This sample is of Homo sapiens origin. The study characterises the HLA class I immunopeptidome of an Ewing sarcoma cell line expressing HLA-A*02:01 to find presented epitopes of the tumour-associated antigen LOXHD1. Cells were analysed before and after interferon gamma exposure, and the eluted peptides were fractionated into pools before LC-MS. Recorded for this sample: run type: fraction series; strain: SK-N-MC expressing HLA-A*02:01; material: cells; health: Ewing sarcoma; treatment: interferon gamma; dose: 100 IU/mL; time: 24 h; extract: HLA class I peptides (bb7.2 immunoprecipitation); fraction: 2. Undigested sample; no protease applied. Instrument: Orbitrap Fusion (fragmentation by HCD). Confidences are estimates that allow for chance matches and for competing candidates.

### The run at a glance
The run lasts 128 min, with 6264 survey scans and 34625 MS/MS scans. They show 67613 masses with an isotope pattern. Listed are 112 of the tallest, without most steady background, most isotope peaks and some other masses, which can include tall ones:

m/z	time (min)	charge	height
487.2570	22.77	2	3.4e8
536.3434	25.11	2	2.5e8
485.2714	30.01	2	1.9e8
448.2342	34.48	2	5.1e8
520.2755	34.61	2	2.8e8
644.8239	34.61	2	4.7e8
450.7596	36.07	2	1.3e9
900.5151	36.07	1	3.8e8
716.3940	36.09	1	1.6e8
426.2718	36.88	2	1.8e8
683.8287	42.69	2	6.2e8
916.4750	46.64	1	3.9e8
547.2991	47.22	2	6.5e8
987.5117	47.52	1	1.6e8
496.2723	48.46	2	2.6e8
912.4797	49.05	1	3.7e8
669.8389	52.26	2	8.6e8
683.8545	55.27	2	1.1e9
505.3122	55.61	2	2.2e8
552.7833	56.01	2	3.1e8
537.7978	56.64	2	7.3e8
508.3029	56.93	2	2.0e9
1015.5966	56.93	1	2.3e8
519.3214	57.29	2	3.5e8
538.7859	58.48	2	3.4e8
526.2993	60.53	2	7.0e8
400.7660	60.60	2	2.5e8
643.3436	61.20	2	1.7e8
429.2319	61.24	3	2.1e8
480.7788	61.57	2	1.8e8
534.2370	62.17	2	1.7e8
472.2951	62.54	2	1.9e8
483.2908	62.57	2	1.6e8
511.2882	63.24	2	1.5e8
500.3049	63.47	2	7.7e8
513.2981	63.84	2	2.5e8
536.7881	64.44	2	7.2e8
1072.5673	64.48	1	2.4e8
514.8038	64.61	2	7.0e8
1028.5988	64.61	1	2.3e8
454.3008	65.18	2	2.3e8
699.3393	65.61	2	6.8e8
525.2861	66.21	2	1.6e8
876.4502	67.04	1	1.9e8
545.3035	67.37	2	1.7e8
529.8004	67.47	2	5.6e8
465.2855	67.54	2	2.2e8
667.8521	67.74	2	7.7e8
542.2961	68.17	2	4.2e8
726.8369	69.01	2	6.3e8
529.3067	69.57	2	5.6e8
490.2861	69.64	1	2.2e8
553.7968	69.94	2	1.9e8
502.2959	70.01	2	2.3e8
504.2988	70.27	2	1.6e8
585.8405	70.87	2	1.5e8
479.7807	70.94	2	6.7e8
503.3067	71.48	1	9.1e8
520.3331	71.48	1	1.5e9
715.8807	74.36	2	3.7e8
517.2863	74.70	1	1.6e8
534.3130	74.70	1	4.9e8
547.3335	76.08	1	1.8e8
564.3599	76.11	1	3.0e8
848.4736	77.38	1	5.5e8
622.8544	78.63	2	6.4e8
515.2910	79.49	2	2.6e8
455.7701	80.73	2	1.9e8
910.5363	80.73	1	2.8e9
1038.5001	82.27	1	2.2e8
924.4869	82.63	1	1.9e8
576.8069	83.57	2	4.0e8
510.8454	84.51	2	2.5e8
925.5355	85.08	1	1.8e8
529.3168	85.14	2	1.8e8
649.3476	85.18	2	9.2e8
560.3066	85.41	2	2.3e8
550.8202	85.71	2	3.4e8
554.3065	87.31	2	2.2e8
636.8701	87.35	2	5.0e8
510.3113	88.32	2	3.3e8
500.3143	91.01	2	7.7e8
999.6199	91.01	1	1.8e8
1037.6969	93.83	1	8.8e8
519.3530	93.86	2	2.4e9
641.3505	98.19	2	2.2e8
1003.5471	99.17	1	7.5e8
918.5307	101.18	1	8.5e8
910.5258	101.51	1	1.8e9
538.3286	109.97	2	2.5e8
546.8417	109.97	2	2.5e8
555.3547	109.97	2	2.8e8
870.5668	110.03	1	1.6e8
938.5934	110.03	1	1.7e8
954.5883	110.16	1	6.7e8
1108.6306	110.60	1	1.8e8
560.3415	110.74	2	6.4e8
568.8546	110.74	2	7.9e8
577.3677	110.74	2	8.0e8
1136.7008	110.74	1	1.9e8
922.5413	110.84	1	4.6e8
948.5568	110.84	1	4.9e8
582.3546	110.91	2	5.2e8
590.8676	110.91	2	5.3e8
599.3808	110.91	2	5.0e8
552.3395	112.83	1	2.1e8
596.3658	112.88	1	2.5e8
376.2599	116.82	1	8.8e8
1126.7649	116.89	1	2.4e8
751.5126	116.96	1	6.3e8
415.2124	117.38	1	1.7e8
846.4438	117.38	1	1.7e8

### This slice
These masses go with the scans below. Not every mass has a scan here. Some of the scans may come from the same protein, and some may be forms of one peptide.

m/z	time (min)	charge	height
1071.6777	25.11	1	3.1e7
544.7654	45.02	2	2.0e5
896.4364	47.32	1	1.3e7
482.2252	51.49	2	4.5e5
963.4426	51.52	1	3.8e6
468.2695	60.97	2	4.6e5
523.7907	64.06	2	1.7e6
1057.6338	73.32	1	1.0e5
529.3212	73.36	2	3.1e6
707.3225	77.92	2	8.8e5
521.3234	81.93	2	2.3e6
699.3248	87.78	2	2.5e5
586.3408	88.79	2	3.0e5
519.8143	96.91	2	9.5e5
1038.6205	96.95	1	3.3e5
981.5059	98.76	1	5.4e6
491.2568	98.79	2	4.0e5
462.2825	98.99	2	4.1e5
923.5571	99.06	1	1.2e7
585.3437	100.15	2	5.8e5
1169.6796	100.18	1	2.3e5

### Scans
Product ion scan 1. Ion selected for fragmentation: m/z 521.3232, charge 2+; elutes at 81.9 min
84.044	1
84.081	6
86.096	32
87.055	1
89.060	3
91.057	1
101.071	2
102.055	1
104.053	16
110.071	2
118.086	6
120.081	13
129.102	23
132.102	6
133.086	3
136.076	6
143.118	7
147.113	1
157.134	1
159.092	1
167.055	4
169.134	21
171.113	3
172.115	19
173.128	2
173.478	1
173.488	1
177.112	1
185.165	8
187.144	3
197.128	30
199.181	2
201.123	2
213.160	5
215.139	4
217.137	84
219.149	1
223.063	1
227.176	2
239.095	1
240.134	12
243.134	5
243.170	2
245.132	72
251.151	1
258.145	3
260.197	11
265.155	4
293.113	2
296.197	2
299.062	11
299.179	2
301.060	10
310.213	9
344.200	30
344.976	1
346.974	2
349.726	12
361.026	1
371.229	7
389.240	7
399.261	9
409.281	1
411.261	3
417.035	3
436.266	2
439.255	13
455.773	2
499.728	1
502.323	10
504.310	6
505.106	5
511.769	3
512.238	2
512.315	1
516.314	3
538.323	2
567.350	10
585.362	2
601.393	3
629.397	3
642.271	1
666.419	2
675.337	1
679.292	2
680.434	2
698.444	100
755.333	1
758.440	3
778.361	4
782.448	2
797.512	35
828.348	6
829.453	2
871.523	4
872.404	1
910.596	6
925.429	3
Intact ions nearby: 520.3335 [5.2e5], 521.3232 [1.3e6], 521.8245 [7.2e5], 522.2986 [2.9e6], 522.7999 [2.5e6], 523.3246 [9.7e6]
Annotation: 84.044 (immonium E-H2O), 84.081 (immonium K-NH3), 86.096 (immonium L/I), 102.055 (immonium E), 104.053 (immonium M), 132.102 (y1), 169.134 (internal VP-CO), 185.165 (internal LV-CO), 197.128 (internal VP), 213.160 (internal LV), 215.139 (internal IE-CO), 217.137 (a2), 240.134 (internal EK-H2O), 243.134 (internal IE), 243.170 (y2-NH3), 245.132 (b2), 258.145 (internal EK), 260.197 (y2), 296.197 (internal VPV), 310.213 (internal LVP), 344.200 (b3), 349.726 (y6++), 371.229 (y3-H2O), 389.240 (y3), 399.261 (y7++), 409.281 (internal LVPV), 439.255 (internal PVIE), 455.773 (b8++), 502.323 (y4), 512.315 (parent-H2O++), 567.350 (internal PVIEK), 601.393 (y5), 680.434 (y6-H2O), 698.444 (y6), 782.448 (b7), 797.512 (y7), 910.596 (y8)
Top candidate: MLVPVIEKL [99%]

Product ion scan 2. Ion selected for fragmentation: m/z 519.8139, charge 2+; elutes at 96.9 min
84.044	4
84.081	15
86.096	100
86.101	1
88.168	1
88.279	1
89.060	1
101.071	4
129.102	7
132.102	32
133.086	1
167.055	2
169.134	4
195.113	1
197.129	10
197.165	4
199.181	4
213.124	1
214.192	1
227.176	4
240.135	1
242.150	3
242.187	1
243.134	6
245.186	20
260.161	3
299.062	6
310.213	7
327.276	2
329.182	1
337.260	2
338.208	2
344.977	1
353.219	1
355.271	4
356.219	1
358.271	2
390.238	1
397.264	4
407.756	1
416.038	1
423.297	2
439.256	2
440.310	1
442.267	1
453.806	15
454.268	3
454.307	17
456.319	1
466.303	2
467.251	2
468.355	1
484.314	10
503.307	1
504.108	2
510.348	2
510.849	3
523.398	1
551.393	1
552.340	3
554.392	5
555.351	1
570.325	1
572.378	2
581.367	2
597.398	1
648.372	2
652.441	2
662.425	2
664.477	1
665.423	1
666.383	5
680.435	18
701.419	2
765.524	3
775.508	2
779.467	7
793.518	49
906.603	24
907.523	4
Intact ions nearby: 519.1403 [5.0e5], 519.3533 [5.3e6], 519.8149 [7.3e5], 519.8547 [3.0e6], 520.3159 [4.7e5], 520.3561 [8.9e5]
Annotation: 84.044 (a1), 84.081 (immonium K-NH3), 86.096 (immonium L/I), 101.071 (immonium Q), 132.102 (y1), 197.129 (a2), 199.181 (internal IL-CO), 227.176 (internal IL), 242.150 (y2-H2O), 243.134 (y2-NH3), 260.161 (y2), 310.213 (a3), 329.182 (internal EKA), 338.208 (b3), 356.219 (y3-NH3), 390.238 (b7++), 407.756 (y7++), 439.256 (a4), 442.267 (internal LEKA), 454.268 (b8++), 467.251 (b4), 555.351 (y5-NH3), 572.378 (y5), 648.372 (b6-H2O), 666.383 (b6), 701.419 (y6), 779.467 (b7), 907.523 (b8)
Top candidate: [-17.0265]-QILEKAIQL [99%]
Probably mixed in: KLLEPVLLL, charge 2, m/z 519.35; its peaks: 242.187 (b2), 245.186 (y2), 355.271 (b3), 358.271 (y3), 484.314 (b4), 554.392 (y5), 581.367 (b5), 680.435 (b6), 793.518 (b7), 906.603 (b8)

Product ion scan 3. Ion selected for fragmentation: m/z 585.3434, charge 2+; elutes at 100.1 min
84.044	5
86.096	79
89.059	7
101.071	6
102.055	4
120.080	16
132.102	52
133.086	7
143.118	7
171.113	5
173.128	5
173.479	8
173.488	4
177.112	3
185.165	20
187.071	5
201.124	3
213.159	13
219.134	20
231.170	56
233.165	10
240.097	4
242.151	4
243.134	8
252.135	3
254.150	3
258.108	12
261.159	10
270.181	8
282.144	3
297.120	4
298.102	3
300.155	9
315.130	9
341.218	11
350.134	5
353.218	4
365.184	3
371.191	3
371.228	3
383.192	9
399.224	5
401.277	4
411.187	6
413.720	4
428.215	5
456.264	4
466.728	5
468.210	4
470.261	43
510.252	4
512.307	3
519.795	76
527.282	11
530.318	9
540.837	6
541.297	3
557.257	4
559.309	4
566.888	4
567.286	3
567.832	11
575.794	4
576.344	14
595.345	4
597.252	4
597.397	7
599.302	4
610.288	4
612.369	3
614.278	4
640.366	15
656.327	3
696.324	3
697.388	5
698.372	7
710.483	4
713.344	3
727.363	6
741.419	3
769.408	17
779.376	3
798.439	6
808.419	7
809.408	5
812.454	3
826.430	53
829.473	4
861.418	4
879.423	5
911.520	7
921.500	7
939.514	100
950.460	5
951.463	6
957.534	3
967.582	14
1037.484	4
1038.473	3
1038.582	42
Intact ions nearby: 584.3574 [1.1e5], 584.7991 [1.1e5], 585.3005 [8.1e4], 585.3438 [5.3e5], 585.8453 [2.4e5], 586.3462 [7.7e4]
Annotation: 84.044 (immonium E-H2O), 86.096 (immonium L/I), 101.071 (immonium Q), 102.055 (immonium E), 132.102 (y1), 143.118 (internal GL-CO), 171.113 (internal GL), 185.165 (a2), 187.071 (internal EG), 213.159 (b2), 231.170 (y2), 240.097 (internal QE-H2O), 242.151 (internal IQ), 243.134 (internal LE), 258.108 (internal QE), 270.181 (internal GLV), 282.144 (internal EGL-H2O), 297.120 (internal QEG-H2O), 300.155 (internal EGL), 315.130 (internal QEG), 341.218 (b3), 371.191 (internal IQE), 399.224 (internal EGLV), 401.277 (y4), 428.215 (internal IQEG), 470.261 (b4), 510.252 (b5-NH3), 512.307 (y5-H2O), 527.282 (b5), 530.318 (y5), 612.369 (a6), 640.366 (b6), 769.408 (b7), 798.439 (a8), 808.419 (b8-H2O), 809.408 (b8-NH3), 826.430 (b8), 829.473 (y8), 911.520 (a9), 921.500 (b9-H2O), 939.514 (b9), 1038.582 (b10)
Top candidate: VIQEGLEGLVL [99%]

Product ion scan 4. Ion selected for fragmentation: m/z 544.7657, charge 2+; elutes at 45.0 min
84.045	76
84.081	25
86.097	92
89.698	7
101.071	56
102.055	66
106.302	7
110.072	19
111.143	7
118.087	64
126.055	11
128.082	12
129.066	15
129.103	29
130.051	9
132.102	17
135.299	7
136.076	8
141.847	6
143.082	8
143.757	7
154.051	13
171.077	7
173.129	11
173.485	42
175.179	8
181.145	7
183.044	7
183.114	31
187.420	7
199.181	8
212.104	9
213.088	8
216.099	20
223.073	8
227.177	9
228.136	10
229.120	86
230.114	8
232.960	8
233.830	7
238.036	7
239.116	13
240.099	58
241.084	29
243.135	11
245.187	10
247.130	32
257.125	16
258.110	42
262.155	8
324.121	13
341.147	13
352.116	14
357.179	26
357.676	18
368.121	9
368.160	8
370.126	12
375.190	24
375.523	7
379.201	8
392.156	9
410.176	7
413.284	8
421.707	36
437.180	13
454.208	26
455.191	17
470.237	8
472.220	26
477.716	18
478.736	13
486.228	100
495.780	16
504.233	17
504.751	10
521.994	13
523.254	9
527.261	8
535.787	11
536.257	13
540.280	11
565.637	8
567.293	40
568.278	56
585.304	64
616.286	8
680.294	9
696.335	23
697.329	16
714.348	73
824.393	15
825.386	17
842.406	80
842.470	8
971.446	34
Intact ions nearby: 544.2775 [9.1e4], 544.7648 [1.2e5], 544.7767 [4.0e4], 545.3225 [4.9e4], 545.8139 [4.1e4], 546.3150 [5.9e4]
Annotation: 84.045 (immonium E-H2O), 86.097 (immonium L/I), 101.071 (a1), 102.055 (immonium E), 118.087 (y1), 212.104 (internal QT-H2O), 216.099 (internal TN), 228.136 (internal NI), 229.120 (y2-H2O), 230.114 (internal QT), 239.116 (b2-H2O), 240.099 (b2-NH3), 243.135 (internal IE), 247.130 (y2), 257.125 (b2), 258.110 (internal EQ), 341.147 (b3-NH3), 357.179 (y3-H2O), 375.190 (y3), 454.208 (b4-H2O), 455.191 (b4-NH3), 472.220 (b4), 486.228 (y4-H2O), 504.233 (y4), 536.257 (parent-NH3++), 567.293 (b5-H2O), 568.278 (b5-NH3), 585.304 (b5), 696.335 (b6-H2O), 714.348 (b6), 824.393 (b7-H2O), 825.386 (b7-NH3), 842.406 (b7), 971.446 (b8)
Top candidate: QQTNIEQEV [98%]

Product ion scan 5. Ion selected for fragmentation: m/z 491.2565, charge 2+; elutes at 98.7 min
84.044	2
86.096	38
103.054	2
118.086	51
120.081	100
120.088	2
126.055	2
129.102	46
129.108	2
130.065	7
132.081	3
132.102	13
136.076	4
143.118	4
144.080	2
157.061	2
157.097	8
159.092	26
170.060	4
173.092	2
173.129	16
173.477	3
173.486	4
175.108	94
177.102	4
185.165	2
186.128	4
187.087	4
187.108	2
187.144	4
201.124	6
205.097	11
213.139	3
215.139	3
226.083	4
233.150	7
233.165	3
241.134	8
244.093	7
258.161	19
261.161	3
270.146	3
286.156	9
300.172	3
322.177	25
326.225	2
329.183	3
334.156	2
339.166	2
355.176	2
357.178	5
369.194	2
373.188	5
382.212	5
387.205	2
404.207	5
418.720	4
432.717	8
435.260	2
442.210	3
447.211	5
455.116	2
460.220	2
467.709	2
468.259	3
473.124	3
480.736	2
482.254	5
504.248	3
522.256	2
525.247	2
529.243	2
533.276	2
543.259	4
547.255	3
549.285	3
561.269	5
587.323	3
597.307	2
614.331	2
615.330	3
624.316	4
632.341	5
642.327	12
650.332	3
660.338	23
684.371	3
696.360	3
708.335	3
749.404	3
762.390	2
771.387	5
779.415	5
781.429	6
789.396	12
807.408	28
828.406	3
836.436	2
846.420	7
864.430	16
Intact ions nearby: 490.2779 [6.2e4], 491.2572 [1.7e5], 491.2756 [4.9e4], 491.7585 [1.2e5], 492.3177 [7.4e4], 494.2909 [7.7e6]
Annotation: 86.096 (immonium L/I), 118.086 (y1), 120.081 (immonium F), 157.097 (y2-H2O), 159.092 (immonium W), 173.129 (internal SL-CO), 175.108 (y2), 177.102 (internal FG-CO), 187.108 (internal VS), 201.124 (internal SL), 205.097 (internal FG), 233.165 (internal LF-CO), 258.161 (a2), 261.161 (internal LF), 286.156 (b2), 322.177 (y3), 355.176 (b3-H2O), 373.188 (b3), 435.260 (y4), 442.210 (b4-H2O), 460.220 (b4), 482.254 (parent-H2O++), 529.243 (b5-H2O), 547.255 (b5), 632.341 (a6), 642.327 (b6-H2O), 660.338 (b6), 696.360 (y7), 779.415 (a7), 789.396 (b7-H2O), 807.408 (b7), 836.436 (a8), 846.420 (b8-H2O), 864.430 (b8)
Top candidate: WVSSSLFGV [99%]

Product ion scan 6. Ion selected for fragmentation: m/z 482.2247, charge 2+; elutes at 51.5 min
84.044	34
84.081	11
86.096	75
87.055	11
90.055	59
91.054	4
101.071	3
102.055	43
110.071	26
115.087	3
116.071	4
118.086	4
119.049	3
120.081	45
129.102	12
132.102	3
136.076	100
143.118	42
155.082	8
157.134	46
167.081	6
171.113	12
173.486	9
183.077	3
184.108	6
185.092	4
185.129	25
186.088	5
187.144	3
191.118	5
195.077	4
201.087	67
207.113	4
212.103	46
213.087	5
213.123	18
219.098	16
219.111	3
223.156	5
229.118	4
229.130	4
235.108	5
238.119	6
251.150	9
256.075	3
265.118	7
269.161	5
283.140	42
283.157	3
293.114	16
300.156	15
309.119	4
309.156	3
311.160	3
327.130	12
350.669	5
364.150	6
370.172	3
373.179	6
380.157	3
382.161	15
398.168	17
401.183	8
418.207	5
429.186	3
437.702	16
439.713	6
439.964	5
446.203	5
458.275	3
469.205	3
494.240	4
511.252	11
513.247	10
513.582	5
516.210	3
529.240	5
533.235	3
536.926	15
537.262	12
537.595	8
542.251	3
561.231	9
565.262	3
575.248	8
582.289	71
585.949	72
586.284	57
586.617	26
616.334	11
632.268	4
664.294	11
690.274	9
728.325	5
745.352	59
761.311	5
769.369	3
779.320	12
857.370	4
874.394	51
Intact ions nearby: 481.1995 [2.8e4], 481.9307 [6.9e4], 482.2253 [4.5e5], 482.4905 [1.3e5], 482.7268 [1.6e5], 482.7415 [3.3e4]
Annotation: 84.044 (immonium E-H2O), 86.096 (immonium L/I), 87.055 (immonium N), 90.055 (y1), 102.055 (immonium E), 136.076 (immonium Y), 157.134 (a2), 184.108 (internal PN-CO), 185.092 (internal DP-CO), 185.129 (b2), 186.088 (internal NA), 201.087 (y2-H2O), 207.113 (internal AY-CO), 212.103 (internal PN), 213.087 (internal DP), 219.098 (y2), 229.118 (internal LD), 235.108 (internal AY), 265.118 (internal YE-CO), 283.140 (internal PNA), 293.114 (internal YE), 300.156 (b3), 327.130 (internal DPN), 364.150 (y3-H2O), 382.161 (y3), 398.168 (internal DPNA), 446.203 (internal PNAY), 511.252 (b5), 565.262 (b6-NH3), 575.248 (internal PNAYE), 582.289 (b6), 664.294 (y6), 728.325 (b7-NH3), 745.352 (b7), 761.311 (y7-H2O), 779.320 (y7), 857.370 (b8-NH3), 874.394 (b8)
Top candidate: ALDPNAYEA [99%]

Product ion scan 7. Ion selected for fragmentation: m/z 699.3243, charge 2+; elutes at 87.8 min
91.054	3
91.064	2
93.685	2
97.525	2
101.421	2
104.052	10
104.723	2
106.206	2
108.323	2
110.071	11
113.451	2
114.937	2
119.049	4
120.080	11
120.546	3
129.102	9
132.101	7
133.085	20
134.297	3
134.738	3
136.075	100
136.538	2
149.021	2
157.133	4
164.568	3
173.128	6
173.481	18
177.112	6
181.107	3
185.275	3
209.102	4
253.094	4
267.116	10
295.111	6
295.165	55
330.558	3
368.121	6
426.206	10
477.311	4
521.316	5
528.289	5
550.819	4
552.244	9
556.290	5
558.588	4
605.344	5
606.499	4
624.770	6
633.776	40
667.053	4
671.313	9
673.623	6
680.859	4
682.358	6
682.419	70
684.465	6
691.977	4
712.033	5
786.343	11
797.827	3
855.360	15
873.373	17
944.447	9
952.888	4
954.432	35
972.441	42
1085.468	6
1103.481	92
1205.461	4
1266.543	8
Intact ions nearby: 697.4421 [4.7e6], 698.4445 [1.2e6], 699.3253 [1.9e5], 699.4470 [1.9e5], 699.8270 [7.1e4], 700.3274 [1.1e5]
Annotation: 104.052 (immonium M), 110.071 (immonium H), 120.080 (immonium F), 132.101 (y1), 136.075 (immonium Y), 173.128 (a2), 181.107 (internal AH-CO), 209.102 (internal AH), 253.094 (internal HD), 267.116 (internal MY-CO), 295.111 (internal MY), 295.165 (y2), 368.121 (internal HDD), 426.206 (y3), 528.289 (a5), 552.244 (b10++), 556.290 (b5), 624.770 (b11-H2O++), 633.776 (b11++), 671.313 (b6), 786.343 (b7), 855.360 (b8-H2O), 873.373 (b8), 944.447 (a9), 954.432 (b9-H2O), 972.441 (b9), 1085.468 (b10-H2O), 1103.481 (b10), 1266.543 (b11)
Top candidate: SLFAHDDSVMYL [99%]

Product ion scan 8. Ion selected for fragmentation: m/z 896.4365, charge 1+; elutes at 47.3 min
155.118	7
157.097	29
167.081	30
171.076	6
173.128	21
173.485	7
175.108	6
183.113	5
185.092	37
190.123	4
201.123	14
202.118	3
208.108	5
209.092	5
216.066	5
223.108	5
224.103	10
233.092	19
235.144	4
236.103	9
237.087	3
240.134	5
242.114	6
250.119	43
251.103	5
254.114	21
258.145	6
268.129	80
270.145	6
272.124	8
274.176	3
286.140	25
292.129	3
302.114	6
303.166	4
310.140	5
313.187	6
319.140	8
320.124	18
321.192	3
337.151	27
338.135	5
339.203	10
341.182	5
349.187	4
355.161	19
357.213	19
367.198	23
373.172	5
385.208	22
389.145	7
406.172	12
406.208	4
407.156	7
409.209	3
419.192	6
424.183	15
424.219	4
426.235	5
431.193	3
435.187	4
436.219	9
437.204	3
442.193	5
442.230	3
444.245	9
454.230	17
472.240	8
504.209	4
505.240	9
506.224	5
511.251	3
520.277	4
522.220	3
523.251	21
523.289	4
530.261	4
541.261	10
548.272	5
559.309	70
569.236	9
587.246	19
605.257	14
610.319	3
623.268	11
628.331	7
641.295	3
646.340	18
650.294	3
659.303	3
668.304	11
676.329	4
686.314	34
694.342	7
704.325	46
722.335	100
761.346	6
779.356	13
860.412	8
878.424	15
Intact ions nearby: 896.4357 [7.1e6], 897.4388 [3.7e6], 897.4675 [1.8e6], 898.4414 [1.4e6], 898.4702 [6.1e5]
Annotation: 157.097 (y2-H2O), 175.108 (y2), 223.108 (a2), 240.134 (internal TVG-H2O), 251.103 (b2), 254.114 (internal SSP-H2O), 258.145 (internal TVG), 268.129 (internal PST-H2O), 272.124 (internal SSP), 274.176 (y3), 286.140 (internal PST), 310.140 (a3), 338.135 (b3), 357.213 (y4-H2O), 373.172 (internal SPST), 385.208 (internal PSTV), 435.187 (b4), 442.230 (internal PSTVG), 444.245 (y5-H2O), 504.209 (b5-H2O), 522.220 (b5), 559.309 (y6), 605.257 (b6-H2O), 623.268 (b6), 628.331 (y7-H2O), 646.340 (y7), 694.342 (a7), 704.325 (b7-H2O), 722.335 (b7), 761.346 (b8-H2O), 779.356 (b8), 878.424 (parent-H2O)
Top candidate: YSSPSTVGV [99%]

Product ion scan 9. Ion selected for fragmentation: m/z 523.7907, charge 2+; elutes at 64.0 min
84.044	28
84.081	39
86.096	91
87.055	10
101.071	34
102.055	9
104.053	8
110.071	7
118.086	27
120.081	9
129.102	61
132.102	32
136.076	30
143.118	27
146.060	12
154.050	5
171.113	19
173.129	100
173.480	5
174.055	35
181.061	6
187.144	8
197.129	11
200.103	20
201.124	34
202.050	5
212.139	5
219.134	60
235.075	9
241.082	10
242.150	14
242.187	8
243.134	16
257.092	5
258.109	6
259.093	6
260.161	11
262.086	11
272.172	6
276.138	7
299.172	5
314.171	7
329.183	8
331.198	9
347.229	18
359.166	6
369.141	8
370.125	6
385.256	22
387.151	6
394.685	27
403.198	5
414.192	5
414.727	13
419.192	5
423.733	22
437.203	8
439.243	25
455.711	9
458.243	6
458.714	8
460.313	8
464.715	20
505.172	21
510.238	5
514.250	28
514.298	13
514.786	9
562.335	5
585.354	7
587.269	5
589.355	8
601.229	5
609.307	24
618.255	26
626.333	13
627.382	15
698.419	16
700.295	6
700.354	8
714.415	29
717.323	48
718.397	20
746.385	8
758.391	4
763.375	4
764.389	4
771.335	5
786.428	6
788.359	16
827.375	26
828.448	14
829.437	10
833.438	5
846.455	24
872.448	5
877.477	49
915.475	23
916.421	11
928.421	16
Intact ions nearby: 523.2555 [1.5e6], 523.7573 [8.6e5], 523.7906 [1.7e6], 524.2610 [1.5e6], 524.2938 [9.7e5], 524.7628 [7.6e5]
Annotation: 84.044 (immonium E-H2O), 84.081 (immonium K-NH3), 86.096 (immonium L/I), 101.071 (immonium Q), 102.055 (immonium E), 132.102 (y1), 173.129 (a2), 201.124 (b2), 219.134 (y2), 329.183 (b3), 347.229 (y3), 369.141 (internal QEE-H2O), 387.151 (internal QEE), 414.727 (b7++), 423.733 (y7++), 458.243 (b8++), 460.313 (y4), 514.786 (parent-H2O++), 587.269 (b5), 589.355 (y5), 700.354 (b6), 718.397 (y6), 828.448 (b7), 829.437 (y7-NH3), 846.455 (y7), 915.475 (b8)
Top candidate: SLQEELKSI [99%]
Probably mixed in: NM[+15.9949]NEIVAQI, charge 2, m/z 524.26; its peaks: 260.161 (y2), 262.086 (b2), 331.198 (y3), 505.172 (b4), 618.255 (b5), 717.323 (b6), 788.359 (b7), 916.421 (b8)

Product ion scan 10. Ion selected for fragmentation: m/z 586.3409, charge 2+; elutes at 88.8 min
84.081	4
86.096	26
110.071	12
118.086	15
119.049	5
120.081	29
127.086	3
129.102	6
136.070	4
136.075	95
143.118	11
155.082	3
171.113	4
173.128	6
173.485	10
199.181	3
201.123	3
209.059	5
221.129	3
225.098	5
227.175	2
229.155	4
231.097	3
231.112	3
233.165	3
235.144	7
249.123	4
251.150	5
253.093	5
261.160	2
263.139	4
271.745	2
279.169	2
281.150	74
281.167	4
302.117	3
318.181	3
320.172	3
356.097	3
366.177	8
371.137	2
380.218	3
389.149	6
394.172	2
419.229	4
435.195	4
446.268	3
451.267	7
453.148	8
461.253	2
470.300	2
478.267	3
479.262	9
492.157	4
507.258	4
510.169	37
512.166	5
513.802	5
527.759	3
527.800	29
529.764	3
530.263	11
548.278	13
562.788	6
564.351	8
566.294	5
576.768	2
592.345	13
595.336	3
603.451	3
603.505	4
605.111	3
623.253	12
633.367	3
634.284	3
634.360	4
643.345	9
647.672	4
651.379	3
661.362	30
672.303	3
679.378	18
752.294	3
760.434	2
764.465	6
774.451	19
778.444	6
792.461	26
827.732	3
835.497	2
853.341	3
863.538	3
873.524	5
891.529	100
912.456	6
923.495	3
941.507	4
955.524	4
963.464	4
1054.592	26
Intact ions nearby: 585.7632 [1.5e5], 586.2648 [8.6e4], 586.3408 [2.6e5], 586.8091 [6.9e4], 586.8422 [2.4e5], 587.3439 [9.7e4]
Annotation: 86.096 (immonium L/I), 110.071 (immonium H), 118.086 (y1), 136.075 (immonium Y), 173.128 (internal LS-CO), 199.181 (a2), 201.123 (internal LS), 225.098 (internal DH-CO), 227.175 (b2), 251.150 (internal HL), 253.093 (internal DH), 263.139 (y2-H2O), 281.150 (y2), 366.177 (internal LDH), 380.218 (y3), 446.268 (b8++), 451.267 (a4), 461.253 (b4-H2O), 479.262 (b4), 527.800 (b9++), 564.351 (a5), 592.345 (b5), 651.379 (a6), 661.362 (b6-H2O), 679.378 (b6), 764.465 (a7), 774.451 (b7-H2O), 792.461 (b7), 863.538 (a8), 873.524 (b8-H2O), 891.529 (b8), 1054.592 (b9)
Top candidate: LLDHLSIVYV [98%]
Probably mixed in: GLFTEIGPM[+15.9949]SC, charge 2, m/z 585.76; its peaks: 171.113 (b2), 209.059 (y2), 318.181 (b3), 356.097 (y3), 419.229 (b4), 453.148 (y4), 510.169 (y5), 623.253 (y6), 752.294 (y7), 853.341 (y8)

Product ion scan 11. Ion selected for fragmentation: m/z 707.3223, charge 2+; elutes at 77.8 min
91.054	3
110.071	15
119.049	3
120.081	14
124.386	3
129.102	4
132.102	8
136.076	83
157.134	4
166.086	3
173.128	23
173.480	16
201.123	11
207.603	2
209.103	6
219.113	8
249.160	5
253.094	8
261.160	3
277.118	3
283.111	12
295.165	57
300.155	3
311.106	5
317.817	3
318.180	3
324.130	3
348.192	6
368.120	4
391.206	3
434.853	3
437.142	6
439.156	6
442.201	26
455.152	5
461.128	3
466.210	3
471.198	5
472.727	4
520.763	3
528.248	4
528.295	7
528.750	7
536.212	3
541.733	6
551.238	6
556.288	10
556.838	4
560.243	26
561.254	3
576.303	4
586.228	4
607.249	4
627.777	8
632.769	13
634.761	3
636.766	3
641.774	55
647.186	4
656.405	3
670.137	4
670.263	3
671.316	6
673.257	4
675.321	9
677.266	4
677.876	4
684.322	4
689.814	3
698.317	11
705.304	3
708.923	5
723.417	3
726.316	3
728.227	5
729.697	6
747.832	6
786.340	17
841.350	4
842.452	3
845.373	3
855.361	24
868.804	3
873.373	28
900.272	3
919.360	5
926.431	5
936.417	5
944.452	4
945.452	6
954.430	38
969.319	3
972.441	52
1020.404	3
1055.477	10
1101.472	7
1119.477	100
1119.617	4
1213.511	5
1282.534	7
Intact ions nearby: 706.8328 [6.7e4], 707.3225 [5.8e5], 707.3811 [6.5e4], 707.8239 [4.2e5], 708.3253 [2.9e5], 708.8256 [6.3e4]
Relative to scan 7, the neutral mass is about 16.00 Da heavier. Recurring here: that scan's b5, b6, b7, b8, b9, y1 and y2. Moved by the same mass, divided by the ion's charge: that scan's b10 to 1119.477, b10++ to 560.243, b11 to 1282.534, b11++ to 641.774, y3 to 442.201.
Annotation: 110.071 (immonium H), 120.081 (immonium F), 132.102 (y1), 136.076 (immonium Y), 173.128 (a2), 201.123 (b2), 209.103 (internal AH), 219.113 (internal FA), 253.094 (internal HD), 261.160 (internal LF), 283.111 (internal M[+15.9949]Y-CO), 295.165 (y2), 311.106 (internal M[+15.9949]Y), 324.130 (internal AHD), 348.192 (b3), 368.120 (internal HDD), 439.156 (internal AHDD), 442.201 (y3), 455.152 (internal HDDS), 471.198 (internal FAHD), 528.295 (a5), 551.238 (b10-H2O++), 556.288 (b5), 560.243 (b10++), 632.769 (b11-H2O++), 641.774 (b11++), 671.316 (b6), 675.321 (parent-CH4SO++), 698.317 (parent-H2O++), 786.340 (b7), 845.373 (a8), 855.361 (b8-H2O), 873.373 (b8), 944.452 (a9), 954.430 (b9-H2O), 972.441 (b9), 1055.477 (b10-CH4SO), 1101.472 (b10-H2O), 1119.477 (b10), 1213.511 (y10), 1282.534 (b11)
Top candidate: SLFAHDDSVM[+15.9949]YL [99%]

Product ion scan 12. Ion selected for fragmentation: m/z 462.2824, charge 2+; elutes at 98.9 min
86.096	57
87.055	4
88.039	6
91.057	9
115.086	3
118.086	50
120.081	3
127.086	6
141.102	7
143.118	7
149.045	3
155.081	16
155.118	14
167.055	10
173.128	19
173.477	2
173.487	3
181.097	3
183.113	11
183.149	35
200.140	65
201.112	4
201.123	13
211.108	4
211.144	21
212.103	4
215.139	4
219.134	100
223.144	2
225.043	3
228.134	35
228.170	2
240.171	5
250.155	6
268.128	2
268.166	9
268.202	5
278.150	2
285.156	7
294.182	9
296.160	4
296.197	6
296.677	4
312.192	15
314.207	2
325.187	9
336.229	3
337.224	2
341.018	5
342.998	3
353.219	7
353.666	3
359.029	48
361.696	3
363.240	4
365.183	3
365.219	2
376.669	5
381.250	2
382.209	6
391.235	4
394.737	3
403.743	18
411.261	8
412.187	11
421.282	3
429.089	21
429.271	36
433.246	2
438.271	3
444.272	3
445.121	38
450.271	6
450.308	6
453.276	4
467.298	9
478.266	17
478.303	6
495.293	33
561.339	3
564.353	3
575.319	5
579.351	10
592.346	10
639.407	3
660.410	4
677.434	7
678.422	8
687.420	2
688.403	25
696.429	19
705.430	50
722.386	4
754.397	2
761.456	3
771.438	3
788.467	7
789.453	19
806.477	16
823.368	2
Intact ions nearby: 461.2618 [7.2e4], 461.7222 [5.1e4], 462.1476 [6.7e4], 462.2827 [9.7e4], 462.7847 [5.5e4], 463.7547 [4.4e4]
Annotation: 86.096 (immonium L/I), 87.055 (a1), 118.086 (y1), 127.086 (internal GP-CO), 155.081 (internal GP), 183.149 (internal PL-CO), 200.140 (a2), 201.123 (y2-H2O), 211.108 (b2-NH3), 211.144 (internal PL), 215.139 (internal IT), 219.134 (y2), 228.134 (b2), 268.128 (b3-NH3), 268.166 (internal IGP), 285.156 (b3), 294.182 (internal PIT-H2O), 312.192 (internal PIT), 314.207 (y3-H2O), 365.183 (b4-NH3), 365.219 (internal GPLP), 381.250 (internal IGPL), 382.209 (b4), 411.261 (y4-H2O), 421.282 (internal PLPI), 429.271 (y4), 453.276 (parent-H2O++), 467.298 (a5), 478.266 (b5-NH3), 495.293 (b5), 564.353 (a6), 575.319 (b6-NH3), 592.346 (b6), 639.407 (y6), 677.434 (a7), 678.422 (y7-H2O), 687.420 (b7-H2O), 688.403 (b7-NH3), 696.429 (y7), 705.430 (b7), 788.467 (b8-H2O), 789.453 (b8-NH3), 806.477 (b8)
Top candidate: NIGPLPITV [99%]

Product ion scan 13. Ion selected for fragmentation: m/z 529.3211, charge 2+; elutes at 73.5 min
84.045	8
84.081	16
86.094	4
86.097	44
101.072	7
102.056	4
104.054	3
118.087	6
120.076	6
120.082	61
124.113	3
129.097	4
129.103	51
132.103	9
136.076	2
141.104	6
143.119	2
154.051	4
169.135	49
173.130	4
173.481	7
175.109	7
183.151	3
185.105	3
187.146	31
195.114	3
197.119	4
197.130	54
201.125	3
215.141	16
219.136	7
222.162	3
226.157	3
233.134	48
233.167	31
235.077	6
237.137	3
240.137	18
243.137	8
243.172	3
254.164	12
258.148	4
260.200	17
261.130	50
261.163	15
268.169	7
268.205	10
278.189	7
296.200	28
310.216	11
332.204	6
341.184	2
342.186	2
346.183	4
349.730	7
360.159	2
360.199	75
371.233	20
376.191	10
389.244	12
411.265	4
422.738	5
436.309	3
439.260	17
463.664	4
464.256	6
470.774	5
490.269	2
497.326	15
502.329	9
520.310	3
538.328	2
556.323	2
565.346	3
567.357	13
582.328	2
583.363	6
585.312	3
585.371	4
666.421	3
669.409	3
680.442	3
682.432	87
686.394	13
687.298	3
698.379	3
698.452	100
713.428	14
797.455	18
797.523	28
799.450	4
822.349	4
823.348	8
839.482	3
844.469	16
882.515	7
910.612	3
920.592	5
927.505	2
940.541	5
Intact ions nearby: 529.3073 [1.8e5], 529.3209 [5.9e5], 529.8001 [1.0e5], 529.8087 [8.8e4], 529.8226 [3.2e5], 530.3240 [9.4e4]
Against scan 1, the neutral mass is about 16.00 Da heavier. Shared peaks include scan 1's y1, y2, y3, y4, y6, y6++, y7 and y8. Shifted by that mass: scan 1's b2 to 261.130, b3 to 360.199.
Annotation: 84.045 (immonium E-H2O), 84.081 (immonium K-NH3), 86.097 (immonium L/I), 102.056 (immonium E), 104.054 (immonium M), 132.103 (y1), 197.130 (b2-CH4SO), 233.134 (a2), 243.172 (y2-NH3), 260.200 (y2), 261.130 (b2), 296.200 (b3-CH4SO), 310.216 (internal LVP), 332.204 (a3), 342.186 (b3-H2O), 349.730 (y6++), 360.199 (b3), 371.233 (y3-H2O), 389.244 (y3), 439.260 (internal PVIE), 497.326 (parent-CH4SO++), 502.329 (y4), 556.323 (b5), 567.357 (internal PVIEK), 669.409 (b6), 680.442 (y6-H2O), 698.452 (y6), 797.523 (y7), 910.612 (y8)
Top candidate: M[+15.9949]LVPVIEKL [99%]
Probably mixed in: FLDPRPLTV, charge 2, m/z 529.31; its peaks: 118.087 (y1), 219.136 (y2), 261.163 (b2), 376.191 (b3), 682.432 (y6), 797.455 (y7), 839.482 (b7), 940.541 (b8)

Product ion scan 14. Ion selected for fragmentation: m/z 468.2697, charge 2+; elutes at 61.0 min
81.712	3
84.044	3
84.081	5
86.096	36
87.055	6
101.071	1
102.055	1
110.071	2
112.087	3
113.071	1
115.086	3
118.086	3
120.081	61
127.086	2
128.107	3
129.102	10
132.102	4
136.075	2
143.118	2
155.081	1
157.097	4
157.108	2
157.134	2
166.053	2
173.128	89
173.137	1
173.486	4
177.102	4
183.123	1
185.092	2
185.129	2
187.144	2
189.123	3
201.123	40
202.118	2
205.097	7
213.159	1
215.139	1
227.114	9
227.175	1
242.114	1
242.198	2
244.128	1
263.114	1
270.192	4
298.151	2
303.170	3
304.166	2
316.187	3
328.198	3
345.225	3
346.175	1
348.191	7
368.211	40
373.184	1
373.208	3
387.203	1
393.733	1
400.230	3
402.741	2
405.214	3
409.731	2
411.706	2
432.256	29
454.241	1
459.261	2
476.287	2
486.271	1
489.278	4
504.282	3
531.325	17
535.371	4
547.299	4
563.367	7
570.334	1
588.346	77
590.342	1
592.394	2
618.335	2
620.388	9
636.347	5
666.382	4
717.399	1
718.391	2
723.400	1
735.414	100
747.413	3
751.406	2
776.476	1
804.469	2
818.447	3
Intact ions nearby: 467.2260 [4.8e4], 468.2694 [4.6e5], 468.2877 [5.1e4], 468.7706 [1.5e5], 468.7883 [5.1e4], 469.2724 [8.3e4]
Annotation: 86.096 (immonium L/I), 112.087 (immonium R-NH3), 118.086 (y1), 120.081 (immonium F), 129.102 (internal GV-CO), 157.097 (internal GV), 173.128 (a2), 177.102 (internal FG-CO), 189.123 (y2), 201.123 (b2), 205.097 (internal FG), 244.128 (internal GVS), 304.166 (internal FGV), 328.198 (y3-NH3), 345.225 (y3), 348.191 (b3), 368.211 (y7++), 387.203 (b4-H2O), 400.230 (internal GVSR), 405.214 (b4), 409.731 (b8++), 432.256 (y4), 459.261 (parent-H2O++), 476.287 (a5), 486.271 (b5-H2O), 504.282 (b5), 531.325 (y5), 570.334 (y6-H2O), 588.346 (y6), 717.399 (y7-H2O), 718.391 (y7-NH3), 735.414 (y7), 747.413 (b7), 818.447 (b8)
Top candidate: SLFGVSRAV [99%]

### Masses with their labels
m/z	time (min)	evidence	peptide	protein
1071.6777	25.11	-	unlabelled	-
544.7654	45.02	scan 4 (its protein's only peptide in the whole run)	QQTNIEQEV	PDE3B (rests on one peptide)
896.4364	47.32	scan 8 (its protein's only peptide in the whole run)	YSSPSTVGV	SCYL2 (rests on one peptide)
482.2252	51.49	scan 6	ALDPNAYEA	LIG3
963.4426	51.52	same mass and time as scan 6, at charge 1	ALDPNAYEA	LIG3
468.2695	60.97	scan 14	SLFGVSRAV	PRELID1
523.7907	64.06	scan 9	SLQEELKSI	ABRAXAS1
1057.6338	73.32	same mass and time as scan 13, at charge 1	M[+15.9949]LVPVIEKL	WDR3
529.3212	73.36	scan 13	M[+15.9949]LVPVIEKL	WDR3
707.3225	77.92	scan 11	SLFAHDDSVM[+15.9949]YL	WDR3
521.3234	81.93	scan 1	MLVPVIEKL	WDR3
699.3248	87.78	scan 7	SLFAHDDSVMYL	WDR3
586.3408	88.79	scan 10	LLDHLSIVYV	TMEM131L
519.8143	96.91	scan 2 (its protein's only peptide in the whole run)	[-17.0265]-QILEKAIQL	COPS4 (rests on one peptide)
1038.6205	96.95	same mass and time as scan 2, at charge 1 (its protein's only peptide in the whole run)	[-17.0265]-QILEKAIQL	COPS4 (rests on one peptide)
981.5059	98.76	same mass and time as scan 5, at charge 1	WVSSSLFGV	PRELID1
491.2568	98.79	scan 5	WVSSSLFGV	PRELID1
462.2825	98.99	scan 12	NIGPLPITV	TMEM131L
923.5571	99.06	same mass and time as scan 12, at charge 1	NIGPLPITV	TMEM131L
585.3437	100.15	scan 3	VIQEGLEGLVL	LIG3
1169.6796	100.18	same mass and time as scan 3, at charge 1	VIQEGLEGLVL	LIG3

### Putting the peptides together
- Scans 1, 7, 11 and 13: 2 peptides of WD repeat-containing protein 3 (WDR3, Q9UNX4). These scans cover residues 628-639 and 872-880 of its 943 residues.
- Scans 3 and 6: 2 peptides of DNA ligase 3 (LIG3, P49916). These scans cover residues 432-440 and 649-659 of its 1009 residues.
- Scans 5 and 14: 2 peptides of PRELI domain-containing protein 1, mitochondrial (PRELID1, Q9Y255). These scans cover residues 131-143 of its 219 residues.
- Scans 10 and 12: 2 peptides of Transmembrane protein 131-like (TMEM131L, A2VDJ0). These scans cover residues 280-289 and 773-781 of its 1609 residues.